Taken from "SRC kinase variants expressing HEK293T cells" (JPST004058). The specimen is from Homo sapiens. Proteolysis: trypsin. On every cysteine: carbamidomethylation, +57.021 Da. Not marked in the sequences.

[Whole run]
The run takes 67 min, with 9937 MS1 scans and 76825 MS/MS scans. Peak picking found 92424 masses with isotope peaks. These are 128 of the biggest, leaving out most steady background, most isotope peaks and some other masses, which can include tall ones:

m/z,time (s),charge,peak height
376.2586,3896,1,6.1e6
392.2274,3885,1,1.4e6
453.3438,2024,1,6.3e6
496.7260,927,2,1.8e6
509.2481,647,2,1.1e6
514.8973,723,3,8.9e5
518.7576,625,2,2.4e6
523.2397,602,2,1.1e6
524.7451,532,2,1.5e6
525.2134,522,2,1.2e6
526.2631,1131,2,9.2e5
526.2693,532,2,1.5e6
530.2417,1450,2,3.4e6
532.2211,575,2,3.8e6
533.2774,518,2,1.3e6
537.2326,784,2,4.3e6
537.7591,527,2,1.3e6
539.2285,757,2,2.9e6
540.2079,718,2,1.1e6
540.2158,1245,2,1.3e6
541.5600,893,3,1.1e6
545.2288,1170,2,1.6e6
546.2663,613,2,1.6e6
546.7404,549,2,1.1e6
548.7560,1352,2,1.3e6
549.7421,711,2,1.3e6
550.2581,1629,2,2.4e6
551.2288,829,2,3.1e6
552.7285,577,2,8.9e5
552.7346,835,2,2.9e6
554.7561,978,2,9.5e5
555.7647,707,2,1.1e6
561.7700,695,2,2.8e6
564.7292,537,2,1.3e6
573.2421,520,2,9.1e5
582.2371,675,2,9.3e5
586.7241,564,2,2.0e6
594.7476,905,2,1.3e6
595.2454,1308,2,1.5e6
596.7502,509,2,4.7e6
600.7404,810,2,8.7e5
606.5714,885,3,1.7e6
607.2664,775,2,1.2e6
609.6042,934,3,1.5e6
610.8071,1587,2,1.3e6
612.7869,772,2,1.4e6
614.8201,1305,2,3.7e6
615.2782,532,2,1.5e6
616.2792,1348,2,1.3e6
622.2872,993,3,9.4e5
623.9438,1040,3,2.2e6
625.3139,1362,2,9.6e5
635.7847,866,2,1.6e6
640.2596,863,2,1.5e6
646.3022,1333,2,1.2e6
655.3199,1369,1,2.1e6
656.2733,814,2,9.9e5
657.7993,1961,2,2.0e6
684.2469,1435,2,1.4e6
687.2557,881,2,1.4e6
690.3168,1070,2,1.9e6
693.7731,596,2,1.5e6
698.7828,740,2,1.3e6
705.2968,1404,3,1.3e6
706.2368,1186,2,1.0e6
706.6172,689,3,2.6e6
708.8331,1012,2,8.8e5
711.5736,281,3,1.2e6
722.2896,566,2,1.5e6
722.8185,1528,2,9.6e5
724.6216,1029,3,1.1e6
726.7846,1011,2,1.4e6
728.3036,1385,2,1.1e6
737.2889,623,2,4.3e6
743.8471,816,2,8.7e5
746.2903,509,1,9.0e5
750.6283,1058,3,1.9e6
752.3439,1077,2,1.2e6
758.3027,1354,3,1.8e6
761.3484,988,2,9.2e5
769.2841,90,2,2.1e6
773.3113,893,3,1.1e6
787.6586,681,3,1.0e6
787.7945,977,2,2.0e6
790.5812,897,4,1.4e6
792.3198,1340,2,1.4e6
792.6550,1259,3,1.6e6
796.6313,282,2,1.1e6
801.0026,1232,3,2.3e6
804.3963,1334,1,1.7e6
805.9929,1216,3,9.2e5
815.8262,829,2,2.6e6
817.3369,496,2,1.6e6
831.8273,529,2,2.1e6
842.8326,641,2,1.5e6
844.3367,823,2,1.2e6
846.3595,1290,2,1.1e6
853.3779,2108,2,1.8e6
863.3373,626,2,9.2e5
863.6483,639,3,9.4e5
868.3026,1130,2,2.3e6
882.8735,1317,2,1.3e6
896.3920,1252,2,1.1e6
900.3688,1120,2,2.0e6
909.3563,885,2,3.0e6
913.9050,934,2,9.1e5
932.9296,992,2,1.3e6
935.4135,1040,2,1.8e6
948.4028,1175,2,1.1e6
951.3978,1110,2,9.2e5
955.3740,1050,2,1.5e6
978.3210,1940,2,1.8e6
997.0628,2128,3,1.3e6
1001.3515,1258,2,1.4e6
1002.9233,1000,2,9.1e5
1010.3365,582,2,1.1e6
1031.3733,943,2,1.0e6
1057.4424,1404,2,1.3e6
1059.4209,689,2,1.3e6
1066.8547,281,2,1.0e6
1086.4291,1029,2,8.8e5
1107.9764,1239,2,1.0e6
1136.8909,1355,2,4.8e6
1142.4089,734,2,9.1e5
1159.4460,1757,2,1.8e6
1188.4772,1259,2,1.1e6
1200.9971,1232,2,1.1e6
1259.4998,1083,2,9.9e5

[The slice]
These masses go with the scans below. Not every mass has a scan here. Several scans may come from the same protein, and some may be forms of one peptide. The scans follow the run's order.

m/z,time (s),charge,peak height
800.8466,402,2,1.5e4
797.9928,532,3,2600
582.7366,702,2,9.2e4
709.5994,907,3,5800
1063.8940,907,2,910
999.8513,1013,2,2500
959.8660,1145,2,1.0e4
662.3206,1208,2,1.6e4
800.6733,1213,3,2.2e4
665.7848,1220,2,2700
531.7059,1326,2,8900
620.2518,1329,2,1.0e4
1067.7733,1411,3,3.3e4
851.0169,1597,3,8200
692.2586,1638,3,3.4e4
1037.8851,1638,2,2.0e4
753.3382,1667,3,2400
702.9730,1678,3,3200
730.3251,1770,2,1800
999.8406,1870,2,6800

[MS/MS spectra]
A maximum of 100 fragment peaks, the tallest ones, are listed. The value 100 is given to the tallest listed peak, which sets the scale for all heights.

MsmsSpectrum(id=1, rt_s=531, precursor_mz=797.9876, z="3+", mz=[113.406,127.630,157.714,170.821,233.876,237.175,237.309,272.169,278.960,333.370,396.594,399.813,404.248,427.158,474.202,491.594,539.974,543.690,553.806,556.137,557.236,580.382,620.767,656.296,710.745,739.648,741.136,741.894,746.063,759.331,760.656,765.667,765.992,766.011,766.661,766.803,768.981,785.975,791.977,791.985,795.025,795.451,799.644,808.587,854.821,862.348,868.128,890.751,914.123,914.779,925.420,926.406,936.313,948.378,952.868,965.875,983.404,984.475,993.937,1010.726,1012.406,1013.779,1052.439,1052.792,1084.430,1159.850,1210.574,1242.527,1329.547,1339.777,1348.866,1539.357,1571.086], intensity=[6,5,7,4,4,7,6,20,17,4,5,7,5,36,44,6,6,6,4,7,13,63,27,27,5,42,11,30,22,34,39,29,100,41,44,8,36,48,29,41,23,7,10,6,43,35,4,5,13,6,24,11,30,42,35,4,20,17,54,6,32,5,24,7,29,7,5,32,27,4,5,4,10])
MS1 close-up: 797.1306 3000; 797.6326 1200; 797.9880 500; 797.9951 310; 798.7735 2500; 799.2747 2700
Sequence: SHSDASVGSHSSTES[+79.9663]EHGSSSPR [0.35]; else SHSDASVGSHSSTESEHGSSS[+79.9663]PR [0.30]; else SHSDASVGSHSSTESEHGS[+79.9663]SSPR [0.15]; else SHSDASVGSHSSTESEHGSS[+79.9663]SPR [0.10]
These differ only in where the modification sits.
Protein: Dynamin-binding protein (DNMBP, Q6XZF7)
Peak identities, taking the likeliest candidate: 272.169: y2 | 427.158: b4 | 474.202: b10-18(2+) | 620.767: b13(2+) | 791.985: precursor-18(3+) | 854.821: y16(2+) | 925.420: y9-98 | 983.404: y19(2+) | 1052.439: b11 | 1084.430: y21(2+) | 1242.527: y12-98 | 1329.547: y13-98

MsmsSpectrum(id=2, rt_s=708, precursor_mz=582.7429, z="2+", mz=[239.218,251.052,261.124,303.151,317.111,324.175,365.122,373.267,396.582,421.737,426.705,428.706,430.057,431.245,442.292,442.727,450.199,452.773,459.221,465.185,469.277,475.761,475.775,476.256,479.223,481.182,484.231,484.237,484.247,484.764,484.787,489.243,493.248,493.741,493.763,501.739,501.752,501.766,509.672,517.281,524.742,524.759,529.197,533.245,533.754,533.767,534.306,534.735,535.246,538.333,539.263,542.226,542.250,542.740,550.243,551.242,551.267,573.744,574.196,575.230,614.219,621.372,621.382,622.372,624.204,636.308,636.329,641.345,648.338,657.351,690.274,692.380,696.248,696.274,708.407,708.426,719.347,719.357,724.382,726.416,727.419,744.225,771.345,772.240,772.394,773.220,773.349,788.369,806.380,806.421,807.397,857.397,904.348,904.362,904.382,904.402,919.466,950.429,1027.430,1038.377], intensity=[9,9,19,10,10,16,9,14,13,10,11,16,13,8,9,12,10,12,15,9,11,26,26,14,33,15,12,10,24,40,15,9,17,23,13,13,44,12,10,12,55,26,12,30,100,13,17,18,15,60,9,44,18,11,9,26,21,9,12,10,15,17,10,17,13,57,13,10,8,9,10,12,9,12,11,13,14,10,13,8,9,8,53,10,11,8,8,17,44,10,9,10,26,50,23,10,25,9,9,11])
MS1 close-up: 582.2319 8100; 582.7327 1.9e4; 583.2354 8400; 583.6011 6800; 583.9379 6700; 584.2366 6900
Sequence: M[+15.9949]IST[+79.9663]PS[+79.9663]PKK [0.95]
Protein: Nuclear cap-binding protein subunit 3 (NCBP3, Q53F19)
Peak identities: 261.124: b2 | 533.754: precursor-98(2+) | 538.333: y5-98 | 539.263: y4 | 573.744: precursor-18(2+) | 636.308: y5 | 719.347: y6-98 | 806.380: y7-98 | 904.362: y7 | 919.466: y8-98

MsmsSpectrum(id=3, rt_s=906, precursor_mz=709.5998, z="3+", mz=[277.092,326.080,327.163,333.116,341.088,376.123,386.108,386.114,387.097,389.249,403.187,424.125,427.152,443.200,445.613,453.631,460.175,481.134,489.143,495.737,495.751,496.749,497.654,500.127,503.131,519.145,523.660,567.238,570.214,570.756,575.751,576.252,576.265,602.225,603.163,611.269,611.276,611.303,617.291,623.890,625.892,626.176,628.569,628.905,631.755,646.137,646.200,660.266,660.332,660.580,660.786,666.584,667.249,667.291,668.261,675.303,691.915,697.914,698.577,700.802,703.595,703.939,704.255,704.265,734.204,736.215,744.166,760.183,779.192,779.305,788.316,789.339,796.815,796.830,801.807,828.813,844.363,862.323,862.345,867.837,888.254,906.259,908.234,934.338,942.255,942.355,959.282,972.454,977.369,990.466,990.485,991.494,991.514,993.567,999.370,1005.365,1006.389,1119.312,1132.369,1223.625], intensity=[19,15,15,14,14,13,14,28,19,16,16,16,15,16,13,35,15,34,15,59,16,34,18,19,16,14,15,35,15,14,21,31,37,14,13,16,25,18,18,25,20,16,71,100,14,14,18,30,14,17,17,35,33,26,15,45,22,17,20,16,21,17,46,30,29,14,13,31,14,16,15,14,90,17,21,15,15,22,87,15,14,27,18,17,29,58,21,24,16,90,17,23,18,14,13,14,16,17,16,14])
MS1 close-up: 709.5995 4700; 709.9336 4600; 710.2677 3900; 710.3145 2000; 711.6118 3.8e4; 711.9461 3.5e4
Sequence: ENCMY[+79.9663]QACPTQDCNKK [0.99]
Protein: Replication protein A 70 kDa DNA-binding subunit (RPA1, P27694)
Peak identities: 327.163: int. PTQ | 376.123: a3 | 386.114: b3-18 | 387.097: b3-17 | 389.249: y3 | 495.737: y8(2+) | 567.238: y9-17(2+) | 575.751: y9(2+) | 602.225: int. PTQDC | 603.163: int. Y[+79.9663]QAC | 611.269: y10(2+) | 628.569: y14(3+) | 628.905: y14(3+)+i | 666.584: y15(3+) | 675.303: y11(2+) | 703.595: precursor-18(3+) | 760.183: b5-18 | 796.815: y12(2+) | 862.345: y13(2+) | 906.259: b6 | 942.355: y14(2+) | 959.282: b7-18 | 972.454: y8-18 | 990.466: y8 | 999.370: y15(2+) | 1119.312: b8-18

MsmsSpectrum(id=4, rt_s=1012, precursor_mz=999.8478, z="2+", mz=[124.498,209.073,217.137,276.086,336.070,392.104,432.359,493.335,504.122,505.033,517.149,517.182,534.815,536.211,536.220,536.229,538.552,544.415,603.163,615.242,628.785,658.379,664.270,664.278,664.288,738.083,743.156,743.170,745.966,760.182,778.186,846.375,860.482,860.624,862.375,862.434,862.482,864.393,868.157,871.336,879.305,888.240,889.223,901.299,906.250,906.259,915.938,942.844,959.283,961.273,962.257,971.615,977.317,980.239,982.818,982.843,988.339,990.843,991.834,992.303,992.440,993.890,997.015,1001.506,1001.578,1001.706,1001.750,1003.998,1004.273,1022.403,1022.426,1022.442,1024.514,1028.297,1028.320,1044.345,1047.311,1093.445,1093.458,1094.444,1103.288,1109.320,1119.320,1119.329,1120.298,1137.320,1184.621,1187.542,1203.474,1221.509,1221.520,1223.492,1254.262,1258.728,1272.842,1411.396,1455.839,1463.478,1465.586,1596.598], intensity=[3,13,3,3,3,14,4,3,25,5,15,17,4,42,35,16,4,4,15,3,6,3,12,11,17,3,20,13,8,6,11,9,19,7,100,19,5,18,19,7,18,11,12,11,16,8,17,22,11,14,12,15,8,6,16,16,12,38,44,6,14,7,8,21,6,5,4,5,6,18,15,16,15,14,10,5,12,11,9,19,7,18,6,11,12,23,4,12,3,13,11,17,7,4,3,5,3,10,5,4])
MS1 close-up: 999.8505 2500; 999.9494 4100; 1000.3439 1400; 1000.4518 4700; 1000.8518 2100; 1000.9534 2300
Sequence: ENCMY[+79.9663]QACPTQDCNK [0.90]
Protein: Replication protein A 70 kDa DNA-binding subunit (RPA1, P27694)
Peak identities: 517.149: b4-18 | 536.211: y4 | 603.163: int. Y[+79.9663]QAC | 664.270: y5 | 760.182: b5-18 | 778.186: b5 | 862.375: y7 | 888.240: b6-18 | 889.223: b6-17 | 906.250: b6 | 959.283: b7-18 | 990.843: precursor-18(2+) | 1022.403: y8 | 1093.445: y9 | 1109.320: a8 | 1119.320: b8-18 | 1120.298: b8-17 | 1137.320: b8 | 1203.474: y10-18 | 1221.509: y10 | 1463.478: b11

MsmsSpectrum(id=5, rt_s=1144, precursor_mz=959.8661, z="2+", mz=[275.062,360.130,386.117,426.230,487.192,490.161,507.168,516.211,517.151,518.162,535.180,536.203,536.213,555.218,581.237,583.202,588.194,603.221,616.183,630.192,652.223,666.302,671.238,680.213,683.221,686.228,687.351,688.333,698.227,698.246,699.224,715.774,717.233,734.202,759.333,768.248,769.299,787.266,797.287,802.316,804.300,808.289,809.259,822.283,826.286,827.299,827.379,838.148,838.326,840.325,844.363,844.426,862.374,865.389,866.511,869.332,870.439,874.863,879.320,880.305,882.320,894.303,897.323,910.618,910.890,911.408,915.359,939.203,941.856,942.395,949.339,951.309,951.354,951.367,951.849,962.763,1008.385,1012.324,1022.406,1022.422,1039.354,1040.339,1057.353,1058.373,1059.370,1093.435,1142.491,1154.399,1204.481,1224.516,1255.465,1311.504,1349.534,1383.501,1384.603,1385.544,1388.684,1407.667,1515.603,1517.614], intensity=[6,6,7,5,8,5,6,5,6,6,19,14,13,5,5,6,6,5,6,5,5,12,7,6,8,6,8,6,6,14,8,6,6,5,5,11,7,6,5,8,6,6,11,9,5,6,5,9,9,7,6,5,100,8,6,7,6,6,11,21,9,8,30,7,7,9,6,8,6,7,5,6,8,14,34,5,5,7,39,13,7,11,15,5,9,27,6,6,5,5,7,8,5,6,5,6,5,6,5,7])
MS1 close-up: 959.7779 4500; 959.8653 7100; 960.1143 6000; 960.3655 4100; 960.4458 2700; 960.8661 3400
Against scan 4, this peptide measures about 79.96 Da lighter. Recurring here: that scan's y4, y7, y8 and y9. Moved by the same mass: scan 4's b5 to 698.227, b6 to 826.286, b8 to 1057.353, b11 to 1383.501.
Sequence: ENCMYQACPTQDCNK [0.99]
Protein: Replication protein A 70 kDa DNA-binding subunit (RPA1, P27694)
Peak identities: 386.117: b3-18 | 517.151: b4-18 | 536.213: y4 | 583.202: int. CMYQ | 680.213: b5-18 | 698.227: b5 | 809.259: b6-17 | 826.286: b6 | 838.326: y13(2+) | 844.363: y7-18 | 862.374: y7 | 869.332: a7 | 879.320: b7-18 | 880.305: b7-17 | 897.323: b7 | 951.354: precursor-17(2+) | 1022.406: y8 | 1039.354: b8-18 | 1040.339: b8-17 | 1057.353: b8 | 1093.435: y9 | 1154.399: b9 | 1204.481: y10-17 | 1255.465: b10 | 1383.501: b11 | 1515.603: y12

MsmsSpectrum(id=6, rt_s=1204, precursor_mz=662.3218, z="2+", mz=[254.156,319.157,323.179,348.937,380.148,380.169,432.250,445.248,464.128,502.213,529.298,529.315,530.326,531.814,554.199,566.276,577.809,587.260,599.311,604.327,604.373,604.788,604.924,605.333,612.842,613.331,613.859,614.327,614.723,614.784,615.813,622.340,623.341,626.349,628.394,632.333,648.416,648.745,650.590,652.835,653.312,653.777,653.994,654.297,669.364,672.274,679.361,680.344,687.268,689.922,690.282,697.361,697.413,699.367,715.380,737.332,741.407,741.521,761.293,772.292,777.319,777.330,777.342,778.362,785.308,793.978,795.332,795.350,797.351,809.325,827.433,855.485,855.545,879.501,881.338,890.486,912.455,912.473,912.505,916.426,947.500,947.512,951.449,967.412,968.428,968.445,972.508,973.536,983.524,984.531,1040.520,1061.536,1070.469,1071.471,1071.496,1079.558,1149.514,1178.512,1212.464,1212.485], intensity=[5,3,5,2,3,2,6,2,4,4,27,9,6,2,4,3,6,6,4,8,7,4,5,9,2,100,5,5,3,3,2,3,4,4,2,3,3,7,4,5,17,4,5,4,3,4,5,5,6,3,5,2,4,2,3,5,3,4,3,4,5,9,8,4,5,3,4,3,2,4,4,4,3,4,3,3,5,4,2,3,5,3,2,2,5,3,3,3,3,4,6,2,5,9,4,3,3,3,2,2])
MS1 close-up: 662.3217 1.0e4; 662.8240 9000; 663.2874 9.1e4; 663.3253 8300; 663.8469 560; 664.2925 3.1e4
Sequence: RPS[+79.9663]STSVPLGDK [0.50]; else RPSS[+79.9663]TSVPLGDK [0.20]; else RPSST[+79.9663]SVPLGDK [0.20]; else RPSSTS[+79.9663]VPLGDK [0.10]
These differ only in where the modification sits.
Protein: Nuclear distribution protein nudE homolog 1 (NDE1, Q9NXR1)
Peak identities, taking the likeliest candidate: 254.156: b2 | 319.157: y3 | 323.179: b3-98 | 432.250: y4 | 529.298: y5 | 613.331: precursor-98(2+) | 653.312: precursor-18(2+) | 697.361: b7-98 | 715.380: y7 | 777.330: b7-18 | 795.332: b7 | 972.508: y10-98 | 1070.469: y10 | 1079.558: b11-98 | 1149.514: y11-18

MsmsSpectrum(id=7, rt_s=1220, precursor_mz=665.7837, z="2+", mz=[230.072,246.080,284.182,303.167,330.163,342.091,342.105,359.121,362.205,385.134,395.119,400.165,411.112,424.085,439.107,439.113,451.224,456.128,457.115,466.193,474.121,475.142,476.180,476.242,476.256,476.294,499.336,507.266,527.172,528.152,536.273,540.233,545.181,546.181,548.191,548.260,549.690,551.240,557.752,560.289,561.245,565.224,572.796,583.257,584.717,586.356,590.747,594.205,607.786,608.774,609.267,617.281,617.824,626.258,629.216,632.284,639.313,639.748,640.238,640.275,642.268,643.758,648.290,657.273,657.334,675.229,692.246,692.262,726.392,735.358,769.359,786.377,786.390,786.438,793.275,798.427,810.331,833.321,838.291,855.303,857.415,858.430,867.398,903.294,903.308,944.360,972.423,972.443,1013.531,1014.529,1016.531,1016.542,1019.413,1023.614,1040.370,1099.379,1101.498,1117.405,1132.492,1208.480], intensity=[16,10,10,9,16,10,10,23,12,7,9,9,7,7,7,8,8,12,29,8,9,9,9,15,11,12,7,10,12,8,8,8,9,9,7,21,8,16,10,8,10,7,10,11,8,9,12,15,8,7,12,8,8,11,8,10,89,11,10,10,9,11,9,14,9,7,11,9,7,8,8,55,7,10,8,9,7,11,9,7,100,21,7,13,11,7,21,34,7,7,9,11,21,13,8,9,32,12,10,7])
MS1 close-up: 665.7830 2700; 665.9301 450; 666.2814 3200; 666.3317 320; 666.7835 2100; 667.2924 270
Sequence: DNEDAFYNSQK [0.99]
Protein: TBC1 domain family member 4 (TBC1D4, O60343)
Peak identities: 342.091: b3-17 | 359.121: b3 | 362.205: y3 | 456.128: b4-18 | 457.115: b4-17 | 476.242: y4 | 527.172: b5-18 | 528.152: b5-17 | 545.181: b5 | 551.240: y9(2+) | 639.313: y5 | 657.273: precursor-17(2+) | 675.229: b6-17 | 692.246: b6 | 769.359: y6-17 | 786.377: y6 | 838.291: b7-17 | 855.303: b7 | 857.415: y7 | 972.443: y8 | 1101.498: y9

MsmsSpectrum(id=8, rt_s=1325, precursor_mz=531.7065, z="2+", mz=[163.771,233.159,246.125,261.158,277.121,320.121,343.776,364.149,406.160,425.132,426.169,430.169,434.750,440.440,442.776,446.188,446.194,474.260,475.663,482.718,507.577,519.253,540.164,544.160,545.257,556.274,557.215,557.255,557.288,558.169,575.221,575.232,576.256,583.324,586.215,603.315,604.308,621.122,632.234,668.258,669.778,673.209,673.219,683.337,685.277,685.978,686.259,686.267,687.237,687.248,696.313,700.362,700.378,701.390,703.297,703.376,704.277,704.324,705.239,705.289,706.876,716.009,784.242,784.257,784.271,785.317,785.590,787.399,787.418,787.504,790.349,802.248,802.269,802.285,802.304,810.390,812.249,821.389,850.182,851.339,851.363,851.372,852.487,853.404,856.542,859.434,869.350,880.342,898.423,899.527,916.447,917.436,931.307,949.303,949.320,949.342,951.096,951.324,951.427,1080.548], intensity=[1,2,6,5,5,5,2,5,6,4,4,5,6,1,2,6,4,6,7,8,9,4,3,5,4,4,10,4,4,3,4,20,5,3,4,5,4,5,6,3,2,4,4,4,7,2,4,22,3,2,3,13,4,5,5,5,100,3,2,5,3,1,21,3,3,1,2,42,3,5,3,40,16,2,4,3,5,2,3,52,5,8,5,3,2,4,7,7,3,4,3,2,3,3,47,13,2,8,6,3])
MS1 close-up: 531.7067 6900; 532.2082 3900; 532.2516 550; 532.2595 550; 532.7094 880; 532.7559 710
Sequence: LFEES[+79.9663]DDK [0.99]
Protein: 17S U2 SnRNP complex component HTATSF1 (HTATSF1, O43719)
Peak identities: 261.158: b2 | 277.121: int. FE | 406.160: int. FEE | 426.169: y7-98(2+) | 446.188: y4-98 | 482.718: precursor-98(2+) | 519.253: b4 | 544.160: y4 | 575.232: y5-98 | 673.209: y5 | 703.297: b6-98 | 704.277: y6-98 | 784.242: y6-18 | 802.248: y6 | 851.339: y7-98 | 931.307: y7-18 | 949.320: y7

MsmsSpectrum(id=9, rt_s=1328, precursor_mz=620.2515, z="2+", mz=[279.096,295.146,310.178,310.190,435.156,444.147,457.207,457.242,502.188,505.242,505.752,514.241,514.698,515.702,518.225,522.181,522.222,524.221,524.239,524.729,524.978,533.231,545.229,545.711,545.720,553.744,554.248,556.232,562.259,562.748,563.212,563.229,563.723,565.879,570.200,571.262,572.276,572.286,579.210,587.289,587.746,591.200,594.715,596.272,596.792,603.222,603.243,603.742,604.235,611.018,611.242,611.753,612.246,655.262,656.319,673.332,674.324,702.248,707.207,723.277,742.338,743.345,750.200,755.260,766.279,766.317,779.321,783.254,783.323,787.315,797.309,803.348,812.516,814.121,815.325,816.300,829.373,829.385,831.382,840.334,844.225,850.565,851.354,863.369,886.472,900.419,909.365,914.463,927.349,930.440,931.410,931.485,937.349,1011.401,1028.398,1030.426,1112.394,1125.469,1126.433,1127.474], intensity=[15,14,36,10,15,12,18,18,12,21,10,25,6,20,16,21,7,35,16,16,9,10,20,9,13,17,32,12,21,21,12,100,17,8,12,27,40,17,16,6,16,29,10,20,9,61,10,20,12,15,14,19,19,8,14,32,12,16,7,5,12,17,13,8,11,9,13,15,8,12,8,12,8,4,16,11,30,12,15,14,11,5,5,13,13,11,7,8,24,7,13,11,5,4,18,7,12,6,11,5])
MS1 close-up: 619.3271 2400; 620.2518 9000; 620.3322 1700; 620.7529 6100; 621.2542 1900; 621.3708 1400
Sequence: NPTSS[+79.9663]SEFYK [0.45]; else NPTSSS[+79.9663]EFYK [0.40]; else NPTS[+79.9663]SSEFYK [0.10]
These differ only in where the modification sits.
Protein: Angiomotin (AMOT, Q4VCS5)
Peak identities, taking the likeliest candidate: 295.146: b3-18 | 310.178: y2 | 457.242: y3 | 514.241: y9-98(2+) | 514.698: y8(2+) | 556.232: b6-98 | 563.229: y9(2+) | 571.262: precursor-98(2+) | 611.242: precursor-18(2+) | 673.332: y5 | 742.338: y6-98 | 755.260: a7 | 783.254: b7 | 829.373: y7-98 | 840.334: y6 | 927.349: y7 | 1028.398: y8 | 1125.469: y9

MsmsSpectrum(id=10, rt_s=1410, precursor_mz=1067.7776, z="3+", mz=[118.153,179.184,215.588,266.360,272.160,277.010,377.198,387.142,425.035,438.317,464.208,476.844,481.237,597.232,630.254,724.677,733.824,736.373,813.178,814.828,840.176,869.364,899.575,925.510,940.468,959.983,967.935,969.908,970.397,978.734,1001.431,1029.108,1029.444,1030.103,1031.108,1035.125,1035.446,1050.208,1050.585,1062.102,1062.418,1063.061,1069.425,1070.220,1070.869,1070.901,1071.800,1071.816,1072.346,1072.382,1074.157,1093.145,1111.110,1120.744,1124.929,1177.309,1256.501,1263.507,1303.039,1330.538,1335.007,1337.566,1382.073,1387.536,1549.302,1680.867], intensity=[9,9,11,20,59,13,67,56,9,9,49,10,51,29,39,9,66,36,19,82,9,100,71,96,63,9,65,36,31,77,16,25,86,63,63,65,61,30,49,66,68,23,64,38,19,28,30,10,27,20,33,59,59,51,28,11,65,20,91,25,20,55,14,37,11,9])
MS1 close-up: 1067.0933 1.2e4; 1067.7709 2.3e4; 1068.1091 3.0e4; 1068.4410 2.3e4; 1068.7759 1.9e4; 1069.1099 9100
Sequence: SLAASS[+79.9663]PPPCSQPSQCPEEKPQESS[+79.9663]PMK [0.35]; else SLAASS[+79.9663]PPPCSQPSQCPEEKPQES[+79.9663]SPMK [0.15]
These differ only in where the modification sits.
Protein: tRNA-splicing endonuclease subunit Sen54 (TSEN54, Q7Z6J9), if the peptide is right
Peak identities, taking the likeliest candidate: 272.160: b3 | 597.232: b6 | 733.824: y12(2+) | 969.908: y16(2+) | 1035.125: precursor-98(3+) | 1062.102: precursor-17(3+) | 1263.507: b12 | 1303.039: y22(2+) | 1330.538: b24(2+) | 1337.566: y23-98(2+)

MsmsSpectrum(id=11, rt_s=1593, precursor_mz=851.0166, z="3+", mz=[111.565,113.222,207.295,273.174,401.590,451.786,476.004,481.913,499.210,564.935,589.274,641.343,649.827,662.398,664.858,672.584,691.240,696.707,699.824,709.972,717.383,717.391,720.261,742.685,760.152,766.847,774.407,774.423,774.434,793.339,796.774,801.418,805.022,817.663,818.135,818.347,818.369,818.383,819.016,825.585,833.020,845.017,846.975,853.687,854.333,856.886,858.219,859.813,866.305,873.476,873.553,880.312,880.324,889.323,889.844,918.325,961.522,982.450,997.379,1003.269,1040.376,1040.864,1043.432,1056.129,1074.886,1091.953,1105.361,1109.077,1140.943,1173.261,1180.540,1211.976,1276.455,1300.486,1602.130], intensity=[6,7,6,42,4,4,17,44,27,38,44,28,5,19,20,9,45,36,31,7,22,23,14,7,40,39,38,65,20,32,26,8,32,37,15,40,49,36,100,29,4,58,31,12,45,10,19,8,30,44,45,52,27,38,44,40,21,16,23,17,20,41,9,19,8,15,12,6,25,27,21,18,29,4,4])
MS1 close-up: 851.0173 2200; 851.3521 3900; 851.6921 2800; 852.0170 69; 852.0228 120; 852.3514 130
Sequence: no peptide assigned

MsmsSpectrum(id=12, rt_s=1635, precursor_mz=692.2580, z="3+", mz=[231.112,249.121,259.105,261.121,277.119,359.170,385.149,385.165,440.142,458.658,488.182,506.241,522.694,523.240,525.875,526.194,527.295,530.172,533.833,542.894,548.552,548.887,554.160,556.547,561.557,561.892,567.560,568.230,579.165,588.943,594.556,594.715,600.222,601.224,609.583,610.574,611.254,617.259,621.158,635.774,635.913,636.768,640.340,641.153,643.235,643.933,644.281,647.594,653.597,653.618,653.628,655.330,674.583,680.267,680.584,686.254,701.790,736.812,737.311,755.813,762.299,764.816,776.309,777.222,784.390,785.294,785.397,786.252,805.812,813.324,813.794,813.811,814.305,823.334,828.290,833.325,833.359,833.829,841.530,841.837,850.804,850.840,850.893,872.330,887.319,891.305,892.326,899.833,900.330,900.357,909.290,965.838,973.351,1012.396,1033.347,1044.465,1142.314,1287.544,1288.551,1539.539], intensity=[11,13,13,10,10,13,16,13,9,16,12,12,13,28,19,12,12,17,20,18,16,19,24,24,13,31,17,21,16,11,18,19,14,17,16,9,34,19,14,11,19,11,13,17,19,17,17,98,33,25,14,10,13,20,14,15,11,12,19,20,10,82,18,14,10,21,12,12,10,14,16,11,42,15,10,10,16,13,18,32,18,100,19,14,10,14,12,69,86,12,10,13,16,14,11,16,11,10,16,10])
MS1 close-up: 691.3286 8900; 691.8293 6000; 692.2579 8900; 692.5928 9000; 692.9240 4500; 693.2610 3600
Sequence: EFGDGS[+79.9663]DENEMEEHELK [0.99]
Protein: DnaJ homolog subfamily C member 21 (DNAJC21, Q5F1R6)
Peak identities: 249.121: a2 | 259.105: b2-18 | 277.119: b2 | 488.182: b5-18 | 600.222: y15(3+) | 635.774: y10-17(2+) | 644.281: y10(2+) | 655.330: y5 | 686.254: precursor-18(3+) | 701.790: y11(2+) | 764.816: y13-98(2+) | 784.390: y6 | 785.294: y12(2+) | 813.811: y13(2+) | 850.840: y15-98(2+) | 891.305: y15-17(2+) | 899.833: y15(2+) | 900.330: y15(2+)+i | 973.351: y16(2+) | 1044.465: y8 | 1142.314: b10-18 | 1287.544: y10 | 1288.551: y10+i

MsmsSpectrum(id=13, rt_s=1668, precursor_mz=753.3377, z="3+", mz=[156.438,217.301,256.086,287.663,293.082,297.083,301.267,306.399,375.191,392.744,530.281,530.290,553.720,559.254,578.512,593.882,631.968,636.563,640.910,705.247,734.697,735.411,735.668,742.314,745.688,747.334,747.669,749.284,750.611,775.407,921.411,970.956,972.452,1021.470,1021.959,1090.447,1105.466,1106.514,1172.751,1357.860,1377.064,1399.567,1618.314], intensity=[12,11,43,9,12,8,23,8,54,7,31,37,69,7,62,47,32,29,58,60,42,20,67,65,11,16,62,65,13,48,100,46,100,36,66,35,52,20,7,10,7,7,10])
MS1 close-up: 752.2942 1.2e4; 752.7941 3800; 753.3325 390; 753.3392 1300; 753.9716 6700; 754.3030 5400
Sequence: DTTVISHSPNTSY[+79.9663]DTALEAR [0.90]
Protein: Angiomotin (AMOT, Q4VCS5)
Peak identities: 375.191: y3 | 530.281: b5 | 742.314: b13(2+) | 747.334: precursor-18(3+) | 747.669: precursor-17(3+) | 775.407: y7 | 921.411: y16(2+) | 970.956: y17(2+) | 1021.470: y18(2+) | 1105.466: y9 | 1399.567: y12-18

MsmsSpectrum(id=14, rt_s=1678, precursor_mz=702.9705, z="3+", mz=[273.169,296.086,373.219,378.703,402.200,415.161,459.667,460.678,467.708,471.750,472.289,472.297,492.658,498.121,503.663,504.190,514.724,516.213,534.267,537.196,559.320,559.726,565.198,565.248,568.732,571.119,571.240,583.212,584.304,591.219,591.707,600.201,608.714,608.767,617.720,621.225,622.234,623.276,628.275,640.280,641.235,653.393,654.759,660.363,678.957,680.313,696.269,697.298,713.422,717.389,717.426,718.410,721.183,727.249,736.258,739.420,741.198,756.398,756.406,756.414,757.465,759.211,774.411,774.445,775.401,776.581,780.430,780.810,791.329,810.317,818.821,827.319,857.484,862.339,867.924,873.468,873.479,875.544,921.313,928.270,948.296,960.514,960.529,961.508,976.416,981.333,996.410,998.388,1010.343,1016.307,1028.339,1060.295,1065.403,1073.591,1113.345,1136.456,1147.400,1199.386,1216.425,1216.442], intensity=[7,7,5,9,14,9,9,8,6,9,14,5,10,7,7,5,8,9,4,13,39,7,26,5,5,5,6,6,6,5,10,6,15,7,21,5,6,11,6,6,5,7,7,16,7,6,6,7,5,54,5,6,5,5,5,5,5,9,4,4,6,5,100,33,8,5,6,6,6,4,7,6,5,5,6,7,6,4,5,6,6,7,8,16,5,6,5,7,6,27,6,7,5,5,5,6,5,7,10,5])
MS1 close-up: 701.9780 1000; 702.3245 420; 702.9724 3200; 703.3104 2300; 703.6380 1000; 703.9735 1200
Sequence: TSSTCS[+79.9663]NESLSVGGTSVTPR [0.45]; else TSSTCSNES[+79.9663]LSVGGTSVTPR [0.20]; else TSS[+79.9663]TCSNESLSVGGTSVTPR [0.10]; else TS[+79.9663]STCSNESLSVGGTSVTPR [0.10]
These differ only in where the modification sits.
Protein: TBC1 domain family member 4 (TBC1D4, O60343)
Peak identities, taking the likeliest candidate: 373.219: y3 | 378.703: y8-18(2+) | 471.750: y10-18(2+) | 472.289: y4 | 498.121: int. S[+79.9663]NES | 537.196: b5 | 559.320: y5 | 571.119: int. CS[+79.9663]NE | 640.280: y18(3+) | 660.363: y6 | 697.298: precursor-17(3+) | 717.389: y7 | 756.398: y8-18 | 774.411: y8 | 873.479: y9 | 960.514: y10 | 1016.307: b9-18 | 1073.591: y11 | 1136.456: b11-98 | 1147.400: b10 | 1216.425: b11-18

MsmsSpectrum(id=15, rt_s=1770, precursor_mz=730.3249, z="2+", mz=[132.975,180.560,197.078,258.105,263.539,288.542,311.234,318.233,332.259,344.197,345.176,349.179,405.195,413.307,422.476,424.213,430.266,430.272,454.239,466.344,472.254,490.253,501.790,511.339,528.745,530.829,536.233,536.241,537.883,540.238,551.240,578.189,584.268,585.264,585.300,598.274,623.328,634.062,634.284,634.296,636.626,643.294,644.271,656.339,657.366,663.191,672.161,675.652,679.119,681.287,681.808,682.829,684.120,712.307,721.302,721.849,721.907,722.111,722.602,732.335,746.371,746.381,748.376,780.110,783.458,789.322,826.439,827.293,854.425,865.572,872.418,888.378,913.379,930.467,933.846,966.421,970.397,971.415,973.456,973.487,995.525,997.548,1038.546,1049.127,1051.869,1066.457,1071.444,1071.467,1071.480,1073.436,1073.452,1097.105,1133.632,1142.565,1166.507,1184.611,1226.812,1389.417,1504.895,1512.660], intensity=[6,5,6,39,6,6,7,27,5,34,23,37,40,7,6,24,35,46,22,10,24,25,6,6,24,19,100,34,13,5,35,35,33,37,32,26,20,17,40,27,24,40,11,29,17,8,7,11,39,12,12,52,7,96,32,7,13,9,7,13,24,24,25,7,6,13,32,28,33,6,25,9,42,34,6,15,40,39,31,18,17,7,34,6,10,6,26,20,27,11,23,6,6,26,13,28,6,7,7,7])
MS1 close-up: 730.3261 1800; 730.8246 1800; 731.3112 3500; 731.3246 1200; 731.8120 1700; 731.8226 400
Sequence: SSTLTGS[+79.9663]PIMEEK [0.99]
Protein: Angiomotin (AMOT, Q4VCS5)
Peak identities: 258.105: b3-18 | 405.195: y3 | 490.253: b5 | 536.233: y9(2+) | 536.241: y4 | 634.284: y11-18(2+) | 643.294: y11(2+) | 746.371: y6 | 826.439: b9-98 | 872.418: y8-98 | 913.379: y7 | 970.397: y8 | 973.456: y9-98 | 1071.444: y9 | 1166.507: y10-18

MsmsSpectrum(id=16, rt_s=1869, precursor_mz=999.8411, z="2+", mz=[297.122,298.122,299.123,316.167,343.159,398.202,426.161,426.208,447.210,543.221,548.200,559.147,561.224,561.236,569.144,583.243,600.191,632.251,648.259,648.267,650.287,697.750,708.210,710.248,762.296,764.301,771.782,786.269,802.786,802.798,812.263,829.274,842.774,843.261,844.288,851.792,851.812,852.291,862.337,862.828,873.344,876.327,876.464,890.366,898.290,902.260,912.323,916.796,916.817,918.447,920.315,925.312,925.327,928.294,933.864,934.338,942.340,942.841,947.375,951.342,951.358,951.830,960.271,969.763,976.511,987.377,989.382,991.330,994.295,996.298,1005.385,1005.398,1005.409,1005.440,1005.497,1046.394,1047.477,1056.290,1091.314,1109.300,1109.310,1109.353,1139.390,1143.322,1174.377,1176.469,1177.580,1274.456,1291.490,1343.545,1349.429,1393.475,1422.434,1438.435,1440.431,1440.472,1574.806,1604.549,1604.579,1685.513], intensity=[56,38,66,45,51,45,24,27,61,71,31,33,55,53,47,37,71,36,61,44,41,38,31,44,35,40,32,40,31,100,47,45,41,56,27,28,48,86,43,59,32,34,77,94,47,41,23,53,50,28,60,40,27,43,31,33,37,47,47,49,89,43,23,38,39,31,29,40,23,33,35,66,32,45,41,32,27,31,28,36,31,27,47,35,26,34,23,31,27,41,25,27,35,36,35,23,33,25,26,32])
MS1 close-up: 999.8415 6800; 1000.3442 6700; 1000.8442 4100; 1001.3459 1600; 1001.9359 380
Sequence: VENMSSNQDGNDS[+79.9663]DEFM [0.99]
Protein: Coiled-coil domain-containing protein 25 (CCDC25, Q86WR0)
Peak identities: 297.122: y2 | 343.159: b3 | 426.161: y3 | 543.221: b5-18 | 559.147: int. S[+79.9663]DEF | 561.236: b5 | 648.267: b6 | 762.296: b7 | 873.344: b8-17 | 890.366: b8 | 987.377: b9-18 | 991.330: precursor-17(2+) | 994.295: y8 | 1005.398: b9 | 1091.314: y9-18 | 1109.310: y9 | 1139.390: y10-98 | 1176.469: b11 | 1274.456: b12-17 | 1291.490: b12 | 1438.435: y12 | 1440.472: b13-18 | 1604.579: b15-98 | 1685.513: b15-17

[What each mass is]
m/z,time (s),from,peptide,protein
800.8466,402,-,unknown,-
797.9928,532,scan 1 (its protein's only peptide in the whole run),SHSDASVGSHSSTES[+79.9663]EHGSSSPR (site uncertain),DNMBP (rests on one peptide)
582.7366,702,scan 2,M[+15.9949]IST[+79.9663]PS[+79.9663]PKK,NCBP3
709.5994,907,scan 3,ENCMY[+79.9663]QACPTQDCNKK,RPA1
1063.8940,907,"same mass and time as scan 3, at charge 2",ENCMY[+79.9663]QACPTQDCNKK,RPA1
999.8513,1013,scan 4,ENCMY[+79.9663]QACPTQDCNK,RPA1
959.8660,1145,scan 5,ENCMYQACPTQDCNK,RPA1
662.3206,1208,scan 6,RPS[+79.9663]STSVPLGDK (site uncertain),NDE1
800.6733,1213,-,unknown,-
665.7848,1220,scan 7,DNEDAFYNSQK,TBC1D4
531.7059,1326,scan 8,LFEES[+79.9663]DDK,HTATSF1
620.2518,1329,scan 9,NPTSS[+79.9663]SEFYK (site uncertain),AMOT
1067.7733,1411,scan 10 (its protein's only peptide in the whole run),SLAASS[+79.9663]PPPCSQPSQCPEEKPQESS[+79.9663]PMK (only a guess),"TSEN54, if the peptide is right (rests on one peptide)"
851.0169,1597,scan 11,unknown,-
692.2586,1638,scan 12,EFGDGS[+79.9663]DENEMEEHELK,DNAJC21
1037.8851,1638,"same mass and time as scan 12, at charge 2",EFGDGS[+79.9663]DENEMEEHELK,DNAJC21
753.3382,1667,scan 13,DTTVISHSPNTSY[+79.9663]DTALEAR,AMOT
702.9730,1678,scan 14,TSSTCS[+79.9663]NESLSVGGTSVTPR (site uncertain),TBC1D4
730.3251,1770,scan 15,SSTLTGS[+79.9663]PIMEEK,AMOT
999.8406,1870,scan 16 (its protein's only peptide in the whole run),VENMSSNQDGNDS[+79.9663]DEFM,CCDC25 (rests on one peptide)

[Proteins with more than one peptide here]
- Scans 3, 4 and 5: 2 peptides of Replication protein A 70 kDa DNA-binding subunit (RPA1, P27694). These scans cover residues 474-489 of its 616 residues.
- Scans 7 and 14: 2 peptides of TBC1 domain family member 4 (TBC1D4, O60343). These scans cover residues 191-201 and 749-768 of its 1298 residues.
- Scans 9, 13 and 15: 3 peptides of Angiomotin (AMOT, Q4VCS5). These scans cover residues 210-219, 707-726 and 802-814 of its 1084 residues.